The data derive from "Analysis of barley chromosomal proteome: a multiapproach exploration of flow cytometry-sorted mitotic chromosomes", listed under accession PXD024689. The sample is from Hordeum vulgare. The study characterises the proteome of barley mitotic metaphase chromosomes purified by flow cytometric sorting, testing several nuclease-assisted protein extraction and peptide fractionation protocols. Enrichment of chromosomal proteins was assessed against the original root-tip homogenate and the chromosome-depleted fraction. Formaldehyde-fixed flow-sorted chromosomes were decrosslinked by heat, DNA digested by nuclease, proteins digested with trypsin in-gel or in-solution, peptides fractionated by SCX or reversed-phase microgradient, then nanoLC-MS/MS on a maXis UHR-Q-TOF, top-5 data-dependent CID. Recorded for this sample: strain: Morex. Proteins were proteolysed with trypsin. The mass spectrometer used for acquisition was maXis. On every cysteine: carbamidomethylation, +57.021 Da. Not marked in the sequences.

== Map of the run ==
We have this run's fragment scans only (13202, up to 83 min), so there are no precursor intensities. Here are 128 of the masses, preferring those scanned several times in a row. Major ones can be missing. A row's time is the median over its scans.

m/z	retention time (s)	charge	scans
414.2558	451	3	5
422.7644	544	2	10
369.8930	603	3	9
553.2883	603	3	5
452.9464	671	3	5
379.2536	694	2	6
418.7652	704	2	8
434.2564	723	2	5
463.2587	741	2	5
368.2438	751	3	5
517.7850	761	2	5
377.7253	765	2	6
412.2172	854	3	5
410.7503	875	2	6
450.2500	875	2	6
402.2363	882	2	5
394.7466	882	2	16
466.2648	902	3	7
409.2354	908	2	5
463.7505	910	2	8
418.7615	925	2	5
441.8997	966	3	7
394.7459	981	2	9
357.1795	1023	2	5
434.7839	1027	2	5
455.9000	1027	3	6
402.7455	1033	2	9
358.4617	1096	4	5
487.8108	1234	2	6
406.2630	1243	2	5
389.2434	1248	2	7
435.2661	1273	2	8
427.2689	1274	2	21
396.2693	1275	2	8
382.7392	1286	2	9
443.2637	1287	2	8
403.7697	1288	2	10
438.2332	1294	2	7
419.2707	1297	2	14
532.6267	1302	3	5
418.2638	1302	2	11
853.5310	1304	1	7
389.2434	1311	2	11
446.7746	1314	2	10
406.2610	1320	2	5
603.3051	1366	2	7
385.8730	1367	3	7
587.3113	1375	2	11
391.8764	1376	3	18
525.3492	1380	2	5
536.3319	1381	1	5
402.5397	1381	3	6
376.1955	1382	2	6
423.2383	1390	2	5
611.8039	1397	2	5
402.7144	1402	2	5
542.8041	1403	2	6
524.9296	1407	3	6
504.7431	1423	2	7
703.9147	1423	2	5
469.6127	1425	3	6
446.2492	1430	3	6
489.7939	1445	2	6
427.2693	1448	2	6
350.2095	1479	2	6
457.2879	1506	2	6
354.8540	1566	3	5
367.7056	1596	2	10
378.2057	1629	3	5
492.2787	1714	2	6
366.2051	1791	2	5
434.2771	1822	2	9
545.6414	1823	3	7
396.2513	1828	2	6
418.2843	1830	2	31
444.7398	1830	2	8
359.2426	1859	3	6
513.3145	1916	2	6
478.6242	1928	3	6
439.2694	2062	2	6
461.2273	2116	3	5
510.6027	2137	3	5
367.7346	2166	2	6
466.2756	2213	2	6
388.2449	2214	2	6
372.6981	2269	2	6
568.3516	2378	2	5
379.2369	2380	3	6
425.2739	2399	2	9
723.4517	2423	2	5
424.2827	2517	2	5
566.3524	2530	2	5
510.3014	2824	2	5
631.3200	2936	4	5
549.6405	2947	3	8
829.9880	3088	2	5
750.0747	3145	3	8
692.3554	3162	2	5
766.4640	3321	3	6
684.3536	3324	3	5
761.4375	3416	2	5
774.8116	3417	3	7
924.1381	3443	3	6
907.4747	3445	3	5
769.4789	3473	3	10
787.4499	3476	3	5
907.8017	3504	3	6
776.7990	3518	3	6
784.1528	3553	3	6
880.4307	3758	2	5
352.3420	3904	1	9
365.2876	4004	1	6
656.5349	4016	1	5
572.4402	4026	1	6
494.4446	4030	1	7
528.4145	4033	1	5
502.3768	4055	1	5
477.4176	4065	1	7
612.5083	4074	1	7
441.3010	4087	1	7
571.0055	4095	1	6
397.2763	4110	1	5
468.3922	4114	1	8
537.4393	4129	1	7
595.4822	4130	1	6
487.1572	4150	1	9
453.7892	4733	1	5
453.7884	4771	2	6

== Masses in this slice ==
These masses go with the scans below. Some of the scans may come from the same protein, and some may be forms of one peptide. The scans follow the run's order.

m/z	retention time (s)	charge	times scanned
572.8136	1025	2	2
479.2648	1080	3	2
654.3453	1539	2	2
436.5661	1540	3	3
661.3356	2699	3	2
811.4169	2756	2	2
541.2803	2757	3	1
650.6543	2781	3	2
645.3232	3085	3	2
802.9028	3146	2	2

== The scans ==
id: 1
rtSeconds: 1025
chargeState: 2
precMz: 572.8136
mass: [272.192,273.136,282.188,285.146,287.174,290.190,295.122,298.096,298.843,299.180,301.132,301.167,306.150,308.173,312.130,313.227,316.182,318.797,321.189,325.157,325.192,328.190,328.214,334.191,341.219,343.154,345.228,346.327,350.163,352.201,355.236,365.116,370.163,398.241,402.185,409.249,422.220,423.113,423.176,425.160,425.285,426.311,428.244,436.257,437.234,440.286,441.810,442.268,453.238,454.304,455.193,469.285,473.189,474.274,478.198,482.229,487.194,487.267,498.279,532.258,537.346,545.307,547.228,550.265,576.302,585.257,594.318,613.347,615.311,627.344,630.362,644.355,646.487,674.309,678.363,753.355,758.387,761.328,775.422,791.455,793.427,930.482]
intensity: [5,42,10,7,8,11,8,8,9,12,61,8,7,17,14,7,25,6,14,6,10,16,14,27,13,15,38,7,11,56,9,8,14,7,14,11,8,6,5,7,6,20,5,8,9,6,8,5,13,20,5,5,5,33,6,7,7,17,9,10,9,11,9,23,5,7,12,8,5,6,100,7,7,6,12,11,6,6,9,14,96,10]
Best match: LTHYGVEIGR
P(correct): 99%
From: 40S ribosomal protein S8 (F2D483)
Peaks accounted for:
y3	345.228
y4	474.274
y5^2	287.174
y6	630.362
y7	793.427
y8	930.482
b3	352.201
y7-H2O	775.422
b3-H2O	334.191

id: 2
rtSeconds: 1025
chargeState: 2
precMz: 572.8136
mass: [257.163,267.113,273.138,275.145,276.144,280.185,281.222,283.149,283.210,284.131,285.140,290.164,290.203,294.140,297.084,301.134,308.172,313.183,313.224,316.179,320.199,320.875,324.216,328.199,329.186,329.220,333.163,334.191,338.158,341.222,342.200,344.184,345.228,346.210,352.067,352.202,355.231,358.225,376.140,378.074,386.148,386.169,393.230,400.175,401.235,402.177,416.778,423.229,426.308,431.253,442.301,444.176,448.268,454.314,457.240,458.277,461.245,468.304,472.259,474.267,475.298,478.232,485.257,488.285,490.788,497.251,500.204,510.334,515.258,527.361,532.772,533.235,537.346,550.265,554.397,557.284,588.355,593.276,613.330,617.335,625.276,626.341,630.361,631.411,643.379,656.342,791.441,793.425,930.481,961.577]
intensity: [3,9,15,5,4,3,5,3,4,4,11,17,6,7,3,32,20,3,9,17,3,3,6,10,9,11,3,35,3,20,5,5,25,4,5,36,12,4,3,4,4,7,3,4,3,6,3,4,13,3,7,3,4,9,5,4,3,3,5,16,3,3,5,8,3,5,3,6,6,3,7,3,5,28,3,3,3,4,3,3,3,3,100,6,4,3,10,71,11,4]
The same precursor as scan 1 and at about the same time. The peaks in common include that scan's b3, y3, y4, y6, y7 and y8.
Best match: LTHYGVEIGR
P(correct): 99%
From: 40S ribosomal protein S8 (F2D483)
Peaks accounted for:
y3	345.228
y4	474.267
y6	630.361
y7	793.425
y8	930.481
b3	352.202
b4	515.258
b8^2	457.240
y3-NH3	328.199
y6-NH3	613.330
b3-H2O	334.191
b4-H2O	497.251
internal THY	402.177

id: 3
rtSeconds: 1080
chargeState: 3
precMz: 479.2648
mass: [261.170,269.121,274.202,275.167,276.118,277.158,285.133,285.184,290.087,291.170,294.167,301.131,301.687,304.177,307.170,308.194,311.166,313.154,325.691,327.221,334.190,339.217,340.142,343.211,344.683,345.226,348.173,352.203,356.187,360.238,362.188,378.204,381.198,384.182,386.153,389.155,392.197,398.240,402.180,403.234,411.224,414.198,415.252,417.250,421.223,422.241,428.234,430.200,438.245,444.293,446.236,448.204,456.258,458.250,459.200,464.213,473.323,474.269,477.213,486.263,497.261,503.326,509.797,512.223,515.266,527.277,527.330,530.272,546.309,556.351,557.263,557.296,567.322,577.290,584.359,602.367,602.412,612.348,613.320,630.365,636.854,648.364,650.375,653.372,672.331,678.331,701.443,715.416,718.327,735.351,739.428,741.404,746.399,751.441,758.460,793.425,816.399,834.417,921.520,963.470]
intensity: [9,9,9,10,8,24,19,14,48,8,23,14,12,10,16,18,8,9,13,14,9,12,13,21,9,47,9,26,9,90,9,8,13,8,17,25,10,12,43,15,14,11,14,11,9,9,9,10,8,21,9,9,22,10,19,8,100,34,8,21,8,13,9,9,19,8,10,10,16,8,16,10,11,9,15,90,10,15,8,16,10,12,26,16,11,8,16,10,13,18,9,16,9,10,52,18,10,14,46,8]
Best match: YLTHYGVEIGRK
P(correct): 99%
From: 40S ribosomal protein S8 (F2D483)
Peaks accounted for:
y3	360.238
y4	473.323
y5	602.367
y5^2	301.687
y6	701.443
y7	758.460
y8	921.520
y11^2	636.854
b2	277.158
b3	378.204
b4	515.266
b5	678.331
b6	735.351
b7	834.417
b8	963.470
y3-NH3	343.211
y5-H2O	584.359
b4-H2O	497.261
b7-H2O	816.399
internal LTH-H2O	334.190
internal LTH	352.203
internal THY	402.180
internal EIGR	456.258
internal THYG	459.200

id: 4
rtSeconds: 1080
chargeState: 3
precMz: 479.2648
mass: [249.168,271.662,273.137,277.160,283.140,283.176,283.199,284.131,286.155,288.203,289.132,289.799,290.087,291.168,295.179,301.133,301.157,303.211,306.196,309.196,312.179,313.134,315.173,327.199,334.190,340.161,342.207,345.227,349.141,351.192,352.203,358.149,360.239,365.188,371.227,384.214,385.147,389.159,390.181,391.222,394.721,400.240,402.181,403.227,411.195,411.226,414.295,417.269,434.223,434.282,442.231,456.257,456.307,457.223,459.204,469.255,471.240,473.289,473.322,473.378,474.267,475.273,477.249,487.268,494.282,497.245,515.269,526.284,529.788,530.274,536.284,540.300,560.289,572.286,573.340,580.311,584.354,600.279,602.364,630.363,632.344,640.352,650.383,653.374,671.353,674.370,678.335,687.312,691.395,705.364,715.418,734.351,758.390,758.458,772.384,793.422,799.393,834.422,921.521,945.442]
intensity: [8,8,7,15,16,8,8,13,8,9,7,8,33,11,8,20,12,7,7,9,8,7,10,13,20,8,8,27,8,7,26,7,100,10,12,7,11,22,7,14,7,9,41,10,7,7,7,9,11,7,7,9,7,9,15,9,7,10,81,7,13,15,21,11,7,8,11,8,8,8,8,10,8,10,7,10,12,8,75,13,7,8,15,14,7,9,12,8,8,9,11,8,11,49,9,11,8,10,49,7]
The same precursor as scan 3 and at about the same time. Recurring here: scan 3's b4, b5, b7, y3, y4, y5, y7 and y8.
Best match: YLTHYGVEIGRK
P(correct): 99%
From: 40S ribosomal protein S8 (F2D483)
Peaks accounted for:
y2	303.211
y3	360.239
y4	473.322
y5	602.364
y7	758.458
y8	921.521
y9^2	529.788
y10^2	580.311
b2	277.160
b4	515.269
b5	678.335
b7	834.422
y5-H2O	584.354
b4-H2O	497.245
b8-H2O	945.442
a4	487.268
internal LTH-H2O	334.190
internal VEI	342.207
internal LTH	352.203
internal THY	402.181
internal EIGR	456.257
internal HYGV	457.223
internal THYG	459.204

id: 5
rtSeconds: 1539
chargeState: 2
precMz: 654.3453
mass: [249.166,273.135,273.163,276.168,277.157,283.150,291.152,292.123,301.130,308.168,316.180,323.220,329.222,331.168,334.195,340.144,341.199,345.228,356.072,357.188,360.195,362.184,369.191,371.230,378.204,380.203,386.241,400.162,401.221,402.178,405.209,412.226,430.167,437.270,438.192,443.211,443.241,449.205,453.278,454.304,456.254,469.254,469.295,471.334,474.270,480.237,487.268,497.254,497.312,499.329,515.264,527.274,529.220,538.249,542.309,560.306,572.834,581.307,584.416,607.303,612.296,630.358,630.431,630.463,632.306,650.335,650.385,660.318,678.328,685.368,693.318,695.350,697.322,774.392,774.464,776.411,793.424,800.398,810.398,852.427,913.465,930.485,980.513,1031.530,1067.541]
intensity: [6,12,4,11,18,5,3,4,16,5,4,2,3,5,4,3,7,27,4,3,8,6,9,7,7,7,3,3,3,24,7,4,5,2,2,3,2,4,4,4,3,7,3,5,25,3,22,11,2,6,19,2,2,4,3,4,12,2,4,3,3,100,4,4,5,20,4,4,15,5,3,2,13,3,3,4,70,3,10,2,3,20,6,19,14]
Compared with scan 3, the neutral mass is about 128.10 Da lighter. The peaks in common include scan 3's b2, b3, b4 and b5. Moved by the same mass: that scan's y4 to 345.228 (y3 here), y5 to 474.270 (y4 here), y7 to 630.358 (y6 here), y8 to 793.424 (y7 here).
Best match: YLTHYGVEIGR
P(correct): 99%
From: 40S ribosomal protein S8 (F2D483)
Peaks accounted for:
y3	345.228
y4	474.270
y6	630.358
y7	793.424
y8	930.485
y9	1031.530
b2	277.157
b3	378.204
b4	515.264
b5	678.328
y8-NH3	913.465
b3-H2O	360.195
b4-H2O	497.254
b5-H2O	660.318
a4	487.268
a5	650.335
internal HY-CO	273.135
internal HY	301.130
internal THY	402.178
internal YGVE	449.205

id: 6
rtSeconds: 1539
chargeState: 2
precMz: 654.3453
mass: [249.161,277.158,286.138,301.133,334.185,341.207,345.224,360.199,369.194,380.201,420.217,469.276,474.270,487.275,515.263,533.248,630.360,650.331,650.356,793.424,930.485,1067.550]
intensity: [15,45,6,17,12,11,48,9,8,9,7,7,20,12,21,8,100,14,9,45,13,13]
The same precursor as scan 5 and at about the same time. The peaks in common include that scan's b2, b4, y3, y4, y6, y7 and y8.
Best match: YLTHYGVEIGR
P(correct): 99%
From: 40S ribosomal protein S8 (F2D483)
Peaks accounted for:
y3	345.224
y4	474.270
y6	630.360
y7	793.424
y8	930.485
b2	277.158
b4	515.263
a2	249.161
internal HY	301.133

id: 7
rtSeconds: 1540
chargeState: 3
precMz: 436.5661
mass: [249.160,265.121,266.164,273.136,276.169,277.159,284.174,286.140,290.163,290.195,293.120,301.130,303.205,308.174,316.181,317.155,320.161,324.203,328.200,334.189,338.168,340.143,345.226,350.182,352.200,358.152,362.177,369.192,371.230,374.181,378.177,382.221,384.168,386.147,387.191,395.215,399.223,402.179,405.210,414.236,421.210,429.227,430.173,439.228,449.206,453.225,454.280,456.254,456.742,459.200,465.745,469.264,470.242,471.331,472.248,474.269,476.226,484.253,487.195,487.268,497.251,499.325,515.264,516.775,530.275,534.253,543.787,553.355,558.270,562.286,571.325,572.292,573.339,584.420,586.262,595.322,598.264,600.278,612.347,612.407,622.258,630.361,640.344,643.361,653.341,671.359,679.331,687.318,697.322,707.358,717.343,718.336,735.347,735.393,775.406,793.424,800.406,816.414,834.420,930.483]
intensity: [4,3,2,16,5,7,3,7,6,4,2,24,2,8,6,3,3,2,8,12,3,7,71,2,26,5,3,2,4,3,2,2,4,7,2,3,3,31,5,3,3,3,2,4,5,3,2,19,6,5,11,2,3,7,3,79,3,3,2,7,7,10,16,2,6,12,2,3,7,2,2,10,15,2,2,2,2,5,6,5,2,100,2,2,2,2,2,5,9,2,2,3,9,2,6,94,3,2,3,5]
The same neutral mass as scan 5, at another charge and at about the same time. The peaks in common include that scan's b2, b4, y3, y4, y6, y7 and y8.
Best match: YLTHYGVEIGR
P(correct): 99%
From: 40S ribosomal protein S8 (F2D483)
Peaks accounted for:
y3	345.226
y4	474.269
y5	573.339
y6	630.361
y7	793.424
y8	930.483
y8^2	465.745
b2	277.159
b4	515.264
b6	735.347
b7	834.420
y3-NH3	328.200
y4-H2O	456.254
y6-H2O	612.347
y8-H2O^2	456.742
b4-H2O	497.251
b6-H2O	717.343
b7-H2O	816.414
a2	249.160
a4	487.268
a6	707.358
internal HY-CO	273.136
internal GVE	286.140
internal HY	301.130
internal YGV	320.161
internal LTH-H2O	334.189
internal LTH	352.200
internal HYG	358.152
internal THY-H2O	384.168
internal GVEI	399.223
internal THY	402.179
internal YGVE	449.206
internal THYG	459.200

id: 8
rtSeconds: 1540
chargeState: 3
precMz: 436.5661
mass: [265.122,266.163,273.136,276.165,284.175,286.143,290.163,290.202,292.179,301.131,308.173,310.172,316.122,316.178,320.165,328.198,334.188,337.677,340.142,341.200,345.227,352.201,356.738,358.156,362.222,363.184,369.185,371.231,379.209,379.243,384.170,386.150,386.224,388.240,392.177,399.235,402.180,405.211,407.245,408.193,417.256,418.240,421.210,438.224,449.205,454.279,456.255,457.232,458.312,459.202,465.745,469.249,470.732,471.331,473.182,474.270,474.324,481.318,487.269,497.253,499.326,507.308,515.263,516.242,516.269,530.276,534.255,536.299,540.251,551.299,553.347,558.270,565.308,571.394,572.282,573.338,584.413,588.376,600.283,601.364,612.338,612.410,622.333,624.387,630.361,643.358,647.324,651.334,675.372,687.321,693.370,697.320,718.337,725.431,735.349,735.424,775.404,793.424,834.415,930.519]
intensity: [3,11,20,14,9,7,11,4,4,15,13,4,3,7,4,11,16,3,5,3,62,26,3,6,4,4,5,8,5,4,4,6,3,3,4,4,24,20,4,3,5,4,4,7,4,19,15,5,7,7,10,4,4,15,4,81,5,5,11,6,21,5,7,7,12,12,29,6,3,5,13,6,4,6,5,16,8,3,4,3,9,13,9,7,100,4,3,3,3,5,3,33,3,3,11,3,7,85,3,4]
The same precursor as scan 7 and at about the same time. Recurring here: scan 7's b6, b7, y3, y4, y5, y6, y7 and y8^2.
Best match: YLTHYGVEIGR
P(correct): 99%
From: 40S ribosomal protein S8 (F2D483)
Peaks accounted for:
y3	345.227
y4	474.270
y5	573.338
y6	630.361
y7	793.424
y8^2	465.745
y9^2	516.269
b4	515.263
b6	735.349
b7	834.415
y3-NH3	328.198
y4-H2O	456.255
b4-H2O	497.253
a4	487.269
internal HY-CO	273.136
internal GVE	286.143
internal HY	301.131
internal LTH-H2O	334.188
internal LTH	352.201
internal THY-H2O	384.170
internal THY	402.180
internal YGVE	449.205
internal THYG	459.202

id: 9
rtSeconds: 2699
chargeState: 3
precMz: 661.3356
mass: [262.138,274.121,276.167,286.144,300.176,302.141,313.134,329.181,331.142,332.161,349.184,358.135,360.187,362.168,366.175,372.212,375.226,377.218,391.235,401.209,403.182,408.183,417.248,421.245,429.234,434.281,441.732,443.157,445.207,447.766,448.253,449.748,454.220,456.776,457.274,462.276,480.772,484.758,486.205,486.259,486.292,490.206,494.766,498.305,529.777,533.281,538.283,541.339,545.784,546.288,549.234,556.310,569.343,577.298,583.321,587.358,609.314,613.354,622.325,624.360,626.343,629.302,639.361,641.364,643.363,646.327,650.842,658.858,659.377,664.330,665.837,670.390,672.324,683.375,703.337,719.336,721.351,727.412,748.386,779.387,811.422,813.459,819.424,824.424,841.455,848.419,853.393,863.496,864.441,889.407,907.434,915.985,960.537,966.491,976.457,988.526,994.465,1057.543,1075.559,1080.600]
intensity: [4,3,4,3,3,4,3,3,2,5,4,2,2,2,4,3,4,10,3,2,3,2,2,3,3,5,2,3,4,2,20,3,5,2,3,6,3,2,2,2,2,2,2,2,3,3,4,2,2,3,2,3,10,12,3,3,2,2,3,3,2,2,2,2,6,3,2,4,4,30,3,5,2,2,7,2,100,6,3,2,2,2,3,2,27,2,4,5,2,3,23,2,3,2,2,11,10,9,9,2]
Best match: ALRLDTGNFSWGSEATTR
P(correct): 99%
From: 40S ribosomal protein S8 (F2D483)
Peaks accounted for:
y2	276.167
y3	377.218
y4	448.253
y5	577.298
y6	664.330
y7	721.351
y8	907.434
y8^2	454.220
y9	994.465
b5	569.343
b6	670.390
b7	727.412
b8	841.455
b9	988.526
b9^2	494.766
b10	1075.559
b10^2	538.283
y3-NH3	360.187
y9-H2O	976.457
b8-NH3	824.424
b10-H2O	1057.543
a8	813.459
a9	960.537
internal SW	274.121
internal SWG-H2O	313.134
internal SWG	331.142
internal EATT	403.182
internal LRLD	498.305

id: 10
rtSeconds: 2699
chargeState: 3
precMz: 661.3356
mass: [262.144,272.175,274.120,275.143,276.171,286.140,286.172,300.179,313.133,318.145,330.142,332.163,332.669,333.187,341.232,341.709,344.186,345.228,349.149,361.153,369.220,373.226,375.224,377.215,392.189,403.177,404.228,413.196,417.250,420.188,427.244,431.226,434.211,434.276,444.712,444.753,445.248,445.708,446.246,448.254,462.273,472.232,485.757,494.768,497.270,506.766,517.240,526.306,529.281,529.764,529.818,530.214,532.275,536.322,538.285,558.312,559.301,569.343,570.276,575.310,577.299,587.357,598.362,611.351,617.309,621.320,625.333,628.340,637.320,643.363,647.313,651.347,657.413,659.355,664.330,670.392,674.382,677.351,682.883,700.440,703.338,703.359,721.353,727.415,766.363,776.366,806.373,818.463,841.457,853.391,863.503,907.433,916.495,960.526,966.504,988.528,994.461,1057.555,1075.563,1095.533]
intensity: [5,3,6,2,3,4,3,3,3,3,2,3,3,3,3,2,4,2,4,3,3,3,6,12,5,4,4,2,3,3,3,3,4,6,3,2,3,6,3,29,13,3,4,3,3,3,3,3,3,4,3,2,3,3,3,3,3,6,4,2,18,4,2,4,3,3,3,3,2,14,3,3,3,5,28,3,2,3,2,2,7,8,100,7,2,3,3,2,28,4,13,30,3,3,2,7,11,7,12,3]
The same precursor as scan 9 and at about the same time. Shared peaks include that scan's y2, y3, y4, y5, y6, y7, y8 and y9.
Best match: ALRLDTGNFSWGSEATTR
P(correct): 99%
From: 40S ribosomal protein S8 (F2D483)
Peaks accounted for:
y2	276.171
y3	377.215
y4	448.254
y5	577.299
y6	664.330
y6^2	332.669
y7	721.353
y8	907.433
y9	994.461
b3	341.232
b5	569.343
b6	670.392
b7	727.415
b8	841.457
b9	988.528
b9^2	494.768
b10	1075.563
b10^2	538.285
b13^2	703.359
y4-NH3	431.226
y7-H2O	703.338
y8-NH3^2	445.708
b9-H2O^2	485.757
b10-H2O	1057.555
b10-H2O^2	529.281
b10-NH3^2	529.764
a9	960.526
internal SW	274.120
internal TGNF	420.188

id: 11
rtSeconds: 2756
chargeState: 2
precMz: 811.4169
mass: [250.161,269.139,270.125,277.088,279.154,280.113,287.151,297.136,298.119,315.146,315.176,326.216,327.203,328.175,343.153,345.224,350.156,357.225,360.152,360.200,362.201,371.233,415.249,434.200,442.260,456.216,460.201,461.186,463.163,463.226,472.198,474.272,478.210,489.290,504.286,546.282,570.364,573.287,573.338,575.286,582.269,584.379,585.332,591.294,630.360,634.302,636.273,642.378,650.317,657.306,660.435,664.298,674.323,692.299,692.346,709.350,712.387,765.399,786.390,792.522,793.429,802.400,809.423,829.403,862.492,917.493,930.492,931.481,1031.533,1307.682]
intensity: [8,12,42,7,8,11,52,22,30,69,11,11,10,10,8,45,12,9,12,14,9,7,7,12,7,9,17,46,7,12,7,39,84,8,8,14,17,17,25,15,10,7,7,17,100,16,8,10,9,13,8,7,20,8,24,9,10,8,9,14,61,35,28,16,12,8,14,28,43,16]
Compared with scan 7, the neutral mass is about 314.14 Da heavier. Shared peaks include that scan's y3, y4, y5, y6, y7 and y8. Moved by the same mass: scan 7's b2 to 591.294 (b4 here), b4 to 829.403 (b6 here).
Best match: QWYLTHYGVEIGR
P(correct): 99%
From: 40S ribosomal protein S8 (F2D483)
Peaks accounted for:
y3	345.224
y4	474.272
y5	573.338
y6	630.360
y7	793.429
y8	930.492
y9	1031.533
y11	1307.682
b2	315.146
b3	478.210
b4	591.294
b5	692.346
b6	829.403
b2-H2O	297.136
b2-NH3	298.119
b3-H2O	460.201
b3-NH3	461.186
b4-H2O	573.287
a2	287.151

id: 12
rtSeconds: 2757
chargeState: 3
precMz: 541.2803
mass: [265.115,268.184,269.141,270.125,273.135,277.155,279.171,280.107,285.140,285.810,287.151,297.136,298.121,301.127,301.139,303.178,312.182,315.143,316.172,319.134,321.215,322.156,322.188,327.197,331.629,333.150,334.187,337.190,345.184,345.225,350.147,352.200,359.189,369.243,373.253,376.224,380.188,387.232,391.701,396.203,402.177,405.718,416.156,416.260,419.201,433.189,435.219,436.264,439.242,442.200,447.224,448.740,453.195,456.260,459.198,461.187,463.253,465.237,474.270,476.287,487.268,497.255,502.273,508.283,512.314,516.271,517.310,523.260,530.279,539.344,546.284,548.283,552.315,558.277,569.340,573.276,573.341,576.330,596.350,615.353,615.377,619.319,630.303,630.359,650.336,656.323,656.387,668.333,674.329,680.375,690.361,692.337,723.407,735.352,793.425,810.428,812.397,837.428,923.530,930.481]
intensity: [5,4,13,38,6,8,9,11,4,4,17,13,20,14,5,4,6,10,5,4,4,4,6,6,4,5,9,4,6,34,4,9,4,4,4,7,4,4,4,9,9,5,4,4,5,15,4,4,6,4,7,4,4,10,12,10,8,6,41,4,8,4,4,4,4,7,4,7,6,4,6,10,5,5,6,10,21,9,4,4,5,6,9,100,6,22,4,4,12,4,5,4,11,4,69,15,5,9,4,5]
Same neutral mass as scan 11, at another charge and at about the same time. The peaks in common include scan 11's b2, b5, y3, y4, y5, y6, y7 and y8.
Best match: QWYLTHYGVEIGR
P(correct): 99%
From: 40S ribosomal protein S8 (F2D483)
Peaks accounted for:
y3	345.225
y4	474.270
y5	573.341
y6	630.359
y7	793.425
y8	930.481
y9^2	516.271
b2	315.143
b5	692.337
y4-H2O	456.260
b2-H2O	297.136
b2-NH3	298.121
b3-NH3	461.187
b4-H2O	573.276
b5-H2O	674.329
b10-H2O^2	630.303
a2	287.151
internal YL	277.155
internal LTH-H2O	334.187
internal LTH	352.200
internal THY	402.177
internal THYG	459.198

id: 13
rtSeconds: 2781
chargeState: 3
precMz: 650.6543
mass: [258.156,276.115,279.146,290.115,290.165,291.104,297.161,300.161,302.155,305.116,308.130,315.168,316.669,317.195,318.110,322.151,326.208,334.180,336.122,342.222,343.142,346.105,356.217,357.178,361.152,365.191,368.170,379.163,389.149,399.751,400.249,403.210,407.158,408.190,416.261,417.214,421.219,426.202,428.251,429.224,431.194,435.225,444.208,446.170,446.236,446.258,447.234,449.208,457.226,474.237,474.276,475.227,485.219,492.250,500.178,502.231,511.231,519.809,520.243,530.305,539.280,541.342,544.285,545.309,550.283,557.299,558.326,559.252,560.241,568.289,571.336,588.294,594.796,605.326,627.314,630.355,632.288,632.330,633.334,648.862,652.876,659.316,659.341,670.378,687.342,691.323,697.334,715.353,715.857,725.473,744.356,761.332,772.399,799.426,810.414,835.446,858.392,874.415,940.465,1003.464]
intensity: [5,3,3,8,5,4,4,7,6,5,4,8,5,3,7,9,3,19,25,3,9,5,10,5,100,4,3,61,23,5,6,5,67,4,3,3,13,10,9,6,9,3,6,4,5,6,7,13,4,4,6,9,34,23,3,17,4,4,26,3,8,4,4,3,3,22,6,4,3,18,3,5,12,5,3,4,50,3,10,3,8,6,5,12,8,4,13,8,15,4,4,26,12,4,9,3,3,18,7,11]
Best match: ADGYILEGKELEFYM(ox)R
P(correct): 99%
From: 40S ribosomal protein S8 (F2D483)
Peaks accounted for:
y2	322.151
y3	485.219
y4	632.288
y5	761.332
y6	874.415
y7	1003.464
y7^2	502.231
y9^2	594.796
y10^2	659.316
y11^2	715.857
y12^2	772.399
b4	407.158
b5	520.243
b6	633.334
y2-CH4SO	258.156
y3-CH4SO	421.219
y4-CH4SO	568.289
y4-NH3^2	308.130
y5-CH4SO	697.334
y6-CH4SO	810.414
y10-CH4SO^2	627.314
b4-H2O	389.149
b7-H2O	744.356
a4	379.163
a5	492.250
internal EGK	315.168
internal GYI	334.180
internal DGY	336.122
internal LEGK	428.251
internal EGKE	444.208
internal DGYI	449.208

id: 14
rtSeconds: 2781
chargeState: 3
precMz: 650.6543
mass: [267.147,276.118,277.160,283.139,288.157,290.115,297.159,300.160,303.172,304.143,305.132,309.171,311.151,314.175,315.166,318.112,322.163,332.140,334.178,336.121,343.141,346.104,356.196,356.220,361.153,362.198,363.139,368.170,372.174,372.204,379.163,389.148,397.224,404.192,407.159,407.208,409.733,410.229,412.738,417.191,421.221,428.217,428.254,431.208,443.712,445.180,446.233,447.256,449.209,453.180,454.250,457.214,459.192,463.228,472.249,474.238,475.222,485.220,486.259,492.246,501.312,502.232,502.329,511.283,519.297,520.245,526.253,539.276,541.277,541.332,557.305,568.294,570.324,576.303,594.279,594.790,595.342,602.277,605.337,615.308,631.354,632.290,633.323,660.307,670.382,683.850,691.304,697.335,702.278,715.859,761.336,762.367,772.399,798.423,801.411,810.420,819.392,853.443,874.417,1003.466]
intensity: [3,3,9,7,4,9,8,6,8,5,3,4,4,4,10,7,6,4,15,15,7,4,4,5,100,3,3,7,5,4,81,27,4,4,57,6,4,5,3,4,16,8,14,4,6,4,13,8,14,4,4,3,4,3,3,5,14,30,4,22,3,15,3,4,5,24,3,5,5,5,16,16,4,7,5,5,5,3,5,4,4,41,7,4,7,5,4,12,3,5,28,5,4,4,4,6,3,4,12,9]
Same precursor as scan 13 and at about the same time. Shared peaks include that scan's y4, y5, y6, y7, y7^2, y9^2, y11^2 and y12^2.
Best match: ADGYILEGKELEFYM(ox)R
P(correct): 99%
From: 40S ribosomal protein S8 (F2D483)
Peaks accounted for:
y3	485.220
y4	632.290
y5	761.336
y6	874.417
y7	1003.466
y7^2	502.232
y9^2	594.790
y11^2	715.859
y12^2	772.399
b4	407.159
b5	520.245
b6	633.323
b7	762.367
b8	819.392
b9^2	474.238
y2-H2O	304.143
y2-NH3	305.132
y3-CH4SO	421.221
y4-CH4SO	568.294
y5-CH4SO	697.335
y6-CH4SO	810.420
b4-H2O	389.148
b6-H2O	615.308
a4	379.163
a5	492.246
internal EGK-H2O	297.159
internal EGK	315.166
internal GYI	334.178
internal DGY	336.121
internal ILE	356.220
internal LEGK	428.254

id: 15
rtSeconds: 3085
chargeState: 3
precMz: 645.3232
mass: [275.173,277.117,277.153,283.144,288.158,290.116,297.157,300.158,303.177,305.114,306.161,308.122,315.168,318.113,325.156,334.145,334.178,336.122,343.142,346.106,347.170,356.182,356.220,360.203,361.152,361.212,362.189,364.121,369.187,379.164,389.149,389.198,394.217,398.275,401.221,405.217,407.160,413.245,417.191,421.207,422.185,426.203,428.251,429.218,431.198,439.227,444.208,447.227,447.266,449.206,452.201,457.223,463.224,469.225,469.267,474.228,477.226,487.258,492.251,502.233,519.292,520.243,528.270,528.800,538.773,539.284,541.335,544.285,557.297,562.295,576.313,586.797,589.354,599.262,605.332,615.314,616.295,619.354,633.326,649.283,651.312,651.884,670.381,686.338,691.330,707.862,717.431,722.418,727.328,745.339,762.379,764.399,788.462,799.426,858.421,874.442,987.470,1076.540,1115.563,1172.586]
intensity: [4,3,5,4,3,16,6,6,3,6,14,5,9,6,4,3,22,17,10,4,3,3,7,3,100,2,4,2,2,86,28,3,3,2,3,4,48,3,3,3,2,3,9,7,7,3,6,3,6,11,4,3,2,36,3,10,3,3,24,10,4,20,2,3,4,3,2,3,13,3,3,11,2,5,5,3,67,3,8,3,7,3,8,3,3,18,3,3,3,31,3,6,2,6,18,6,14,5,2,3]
Relative to scan 13, the neutral mass is about 15.99 Da lighter. Recurring here: scan 13's b4, b5 and b6. Shifted by that mass: that scan's y2 to 306.161, y3 to 469.225, y4 to 616.295, y5 to 745.339, y6 to 858.421.
Best match: ADGYILEGKELEFYMR
P(correct): 99%
From: 40S ribosomal protein S8 (F2D483)
Peaks accounted for:
y2	306.161
y3	469.225
y4	616.295
y5	745.339
y6	858.421
y7	987.470
y8	1115.563
y9	1172.586
y9^2	586.797
y10^2	651.312
y11^2	707.862
y12^2	764.399
y14^2	874.442
b4	407.160
b5	520.243
b6	633.326
b7	762.379
b10	1076.540
b10^2	538.773
y3-NH3	452.201
y4-NH3	599.262
y5-H2O	727.328
y6-NH3^2	421.207
b4-H2O	389.149
b5-H2O	502.233
b6-H2O	615.314
a4	379.164
a5	492.251
a6	605.332
internal EGK-H2O	297.157
internal LEG	300.158
internal EGK	315.168
internal GYI	334.178
internal DGY	336.122
internal ILE	356.220
internal ILEG	413.245
internal LEGK	428.251
internal GYIL	447.266
internal DGYI	449.206

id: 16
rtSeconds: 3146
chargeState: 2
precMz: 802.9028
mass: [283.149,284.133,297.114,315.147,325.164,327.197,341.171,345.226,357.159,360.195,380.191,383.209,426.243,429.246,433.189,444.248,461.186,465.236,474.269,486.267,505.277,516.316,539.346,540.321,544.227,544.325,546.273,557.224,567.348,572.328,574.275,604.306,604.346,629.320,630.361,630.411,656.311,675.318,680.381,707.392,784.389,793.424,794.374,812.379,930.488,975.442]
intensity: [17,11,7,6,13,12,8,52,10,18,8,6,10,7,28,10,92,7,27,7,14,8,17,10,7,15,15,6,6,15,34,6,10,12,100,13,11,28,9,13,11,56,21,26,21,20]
Compared with scan 12, the neutral mass is about 17.03 Da lighter. Recurring here: scan 12's y3, y4, y6, y7 and y8. Moved by the same mass: scan 12's b5 to 675.318.
Best match: (pyro)-QWYLTHYGVEIGR
P(correct): 99%
From: 40S ribosomal protein S8 (F2D483)
Peaks accounted for:
y3	345.226
y4	474.269
y6	630.361
y7	793.424
y8	930.488
b3	461.186
b4	574.275
b5	675.318
b6	812.379
b7	975.442
a3	433.189
a4	546.273
a6	784.389

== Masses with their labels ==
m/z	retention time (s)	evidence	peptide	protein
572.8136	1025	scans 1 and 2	LTHYGVEIGR	40S ribosomal protein S8 (F2D483)
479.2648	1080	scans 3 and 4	YLTHYGVEIGRK	40S ribosomal protein S8 (F2D483)
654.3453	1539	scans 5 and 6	YLTHYGVEIGR	40S ribosomal protein S8 (F2D483)
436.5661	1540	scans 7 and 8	YLTHYGVEIGR	40S ribosomal protein S8 (F2D483)
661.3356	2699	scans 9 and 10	ALRLDTGNFSWGSEATTR	40S ribosomal protein S8 (F2D483)
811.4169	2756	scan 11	QWYLTHYGVEIGR	40S ribosomal protein S8 (F2D483)
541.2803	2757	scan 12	QWYLTHYGVEIGR	40S ribosomal protein S8 (F2D483)
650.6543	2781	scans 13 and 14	ADGYILEGKELEFYM(ox)R	40S ribosomal protein S8 (F2D483)
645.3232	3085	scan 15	ADGYILEGKELEFYMR	40S ribosomal protein S8 (F2D483)
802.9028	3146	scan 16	(pyro)-QWYLTHYGVEIGR	40S ribosomal protein S8 (F2D483)

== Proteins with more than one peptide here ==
- Scans 1, 2, 3, 4, 5, 6, 7, 8, 9, 10, 11, 12, 13, 14, 15 and 16: 6 peptides of 40S ribosomal protein S8 (F2D483). These scans cover residues 58-75, 112-125 and 198-213 of its 225 residues.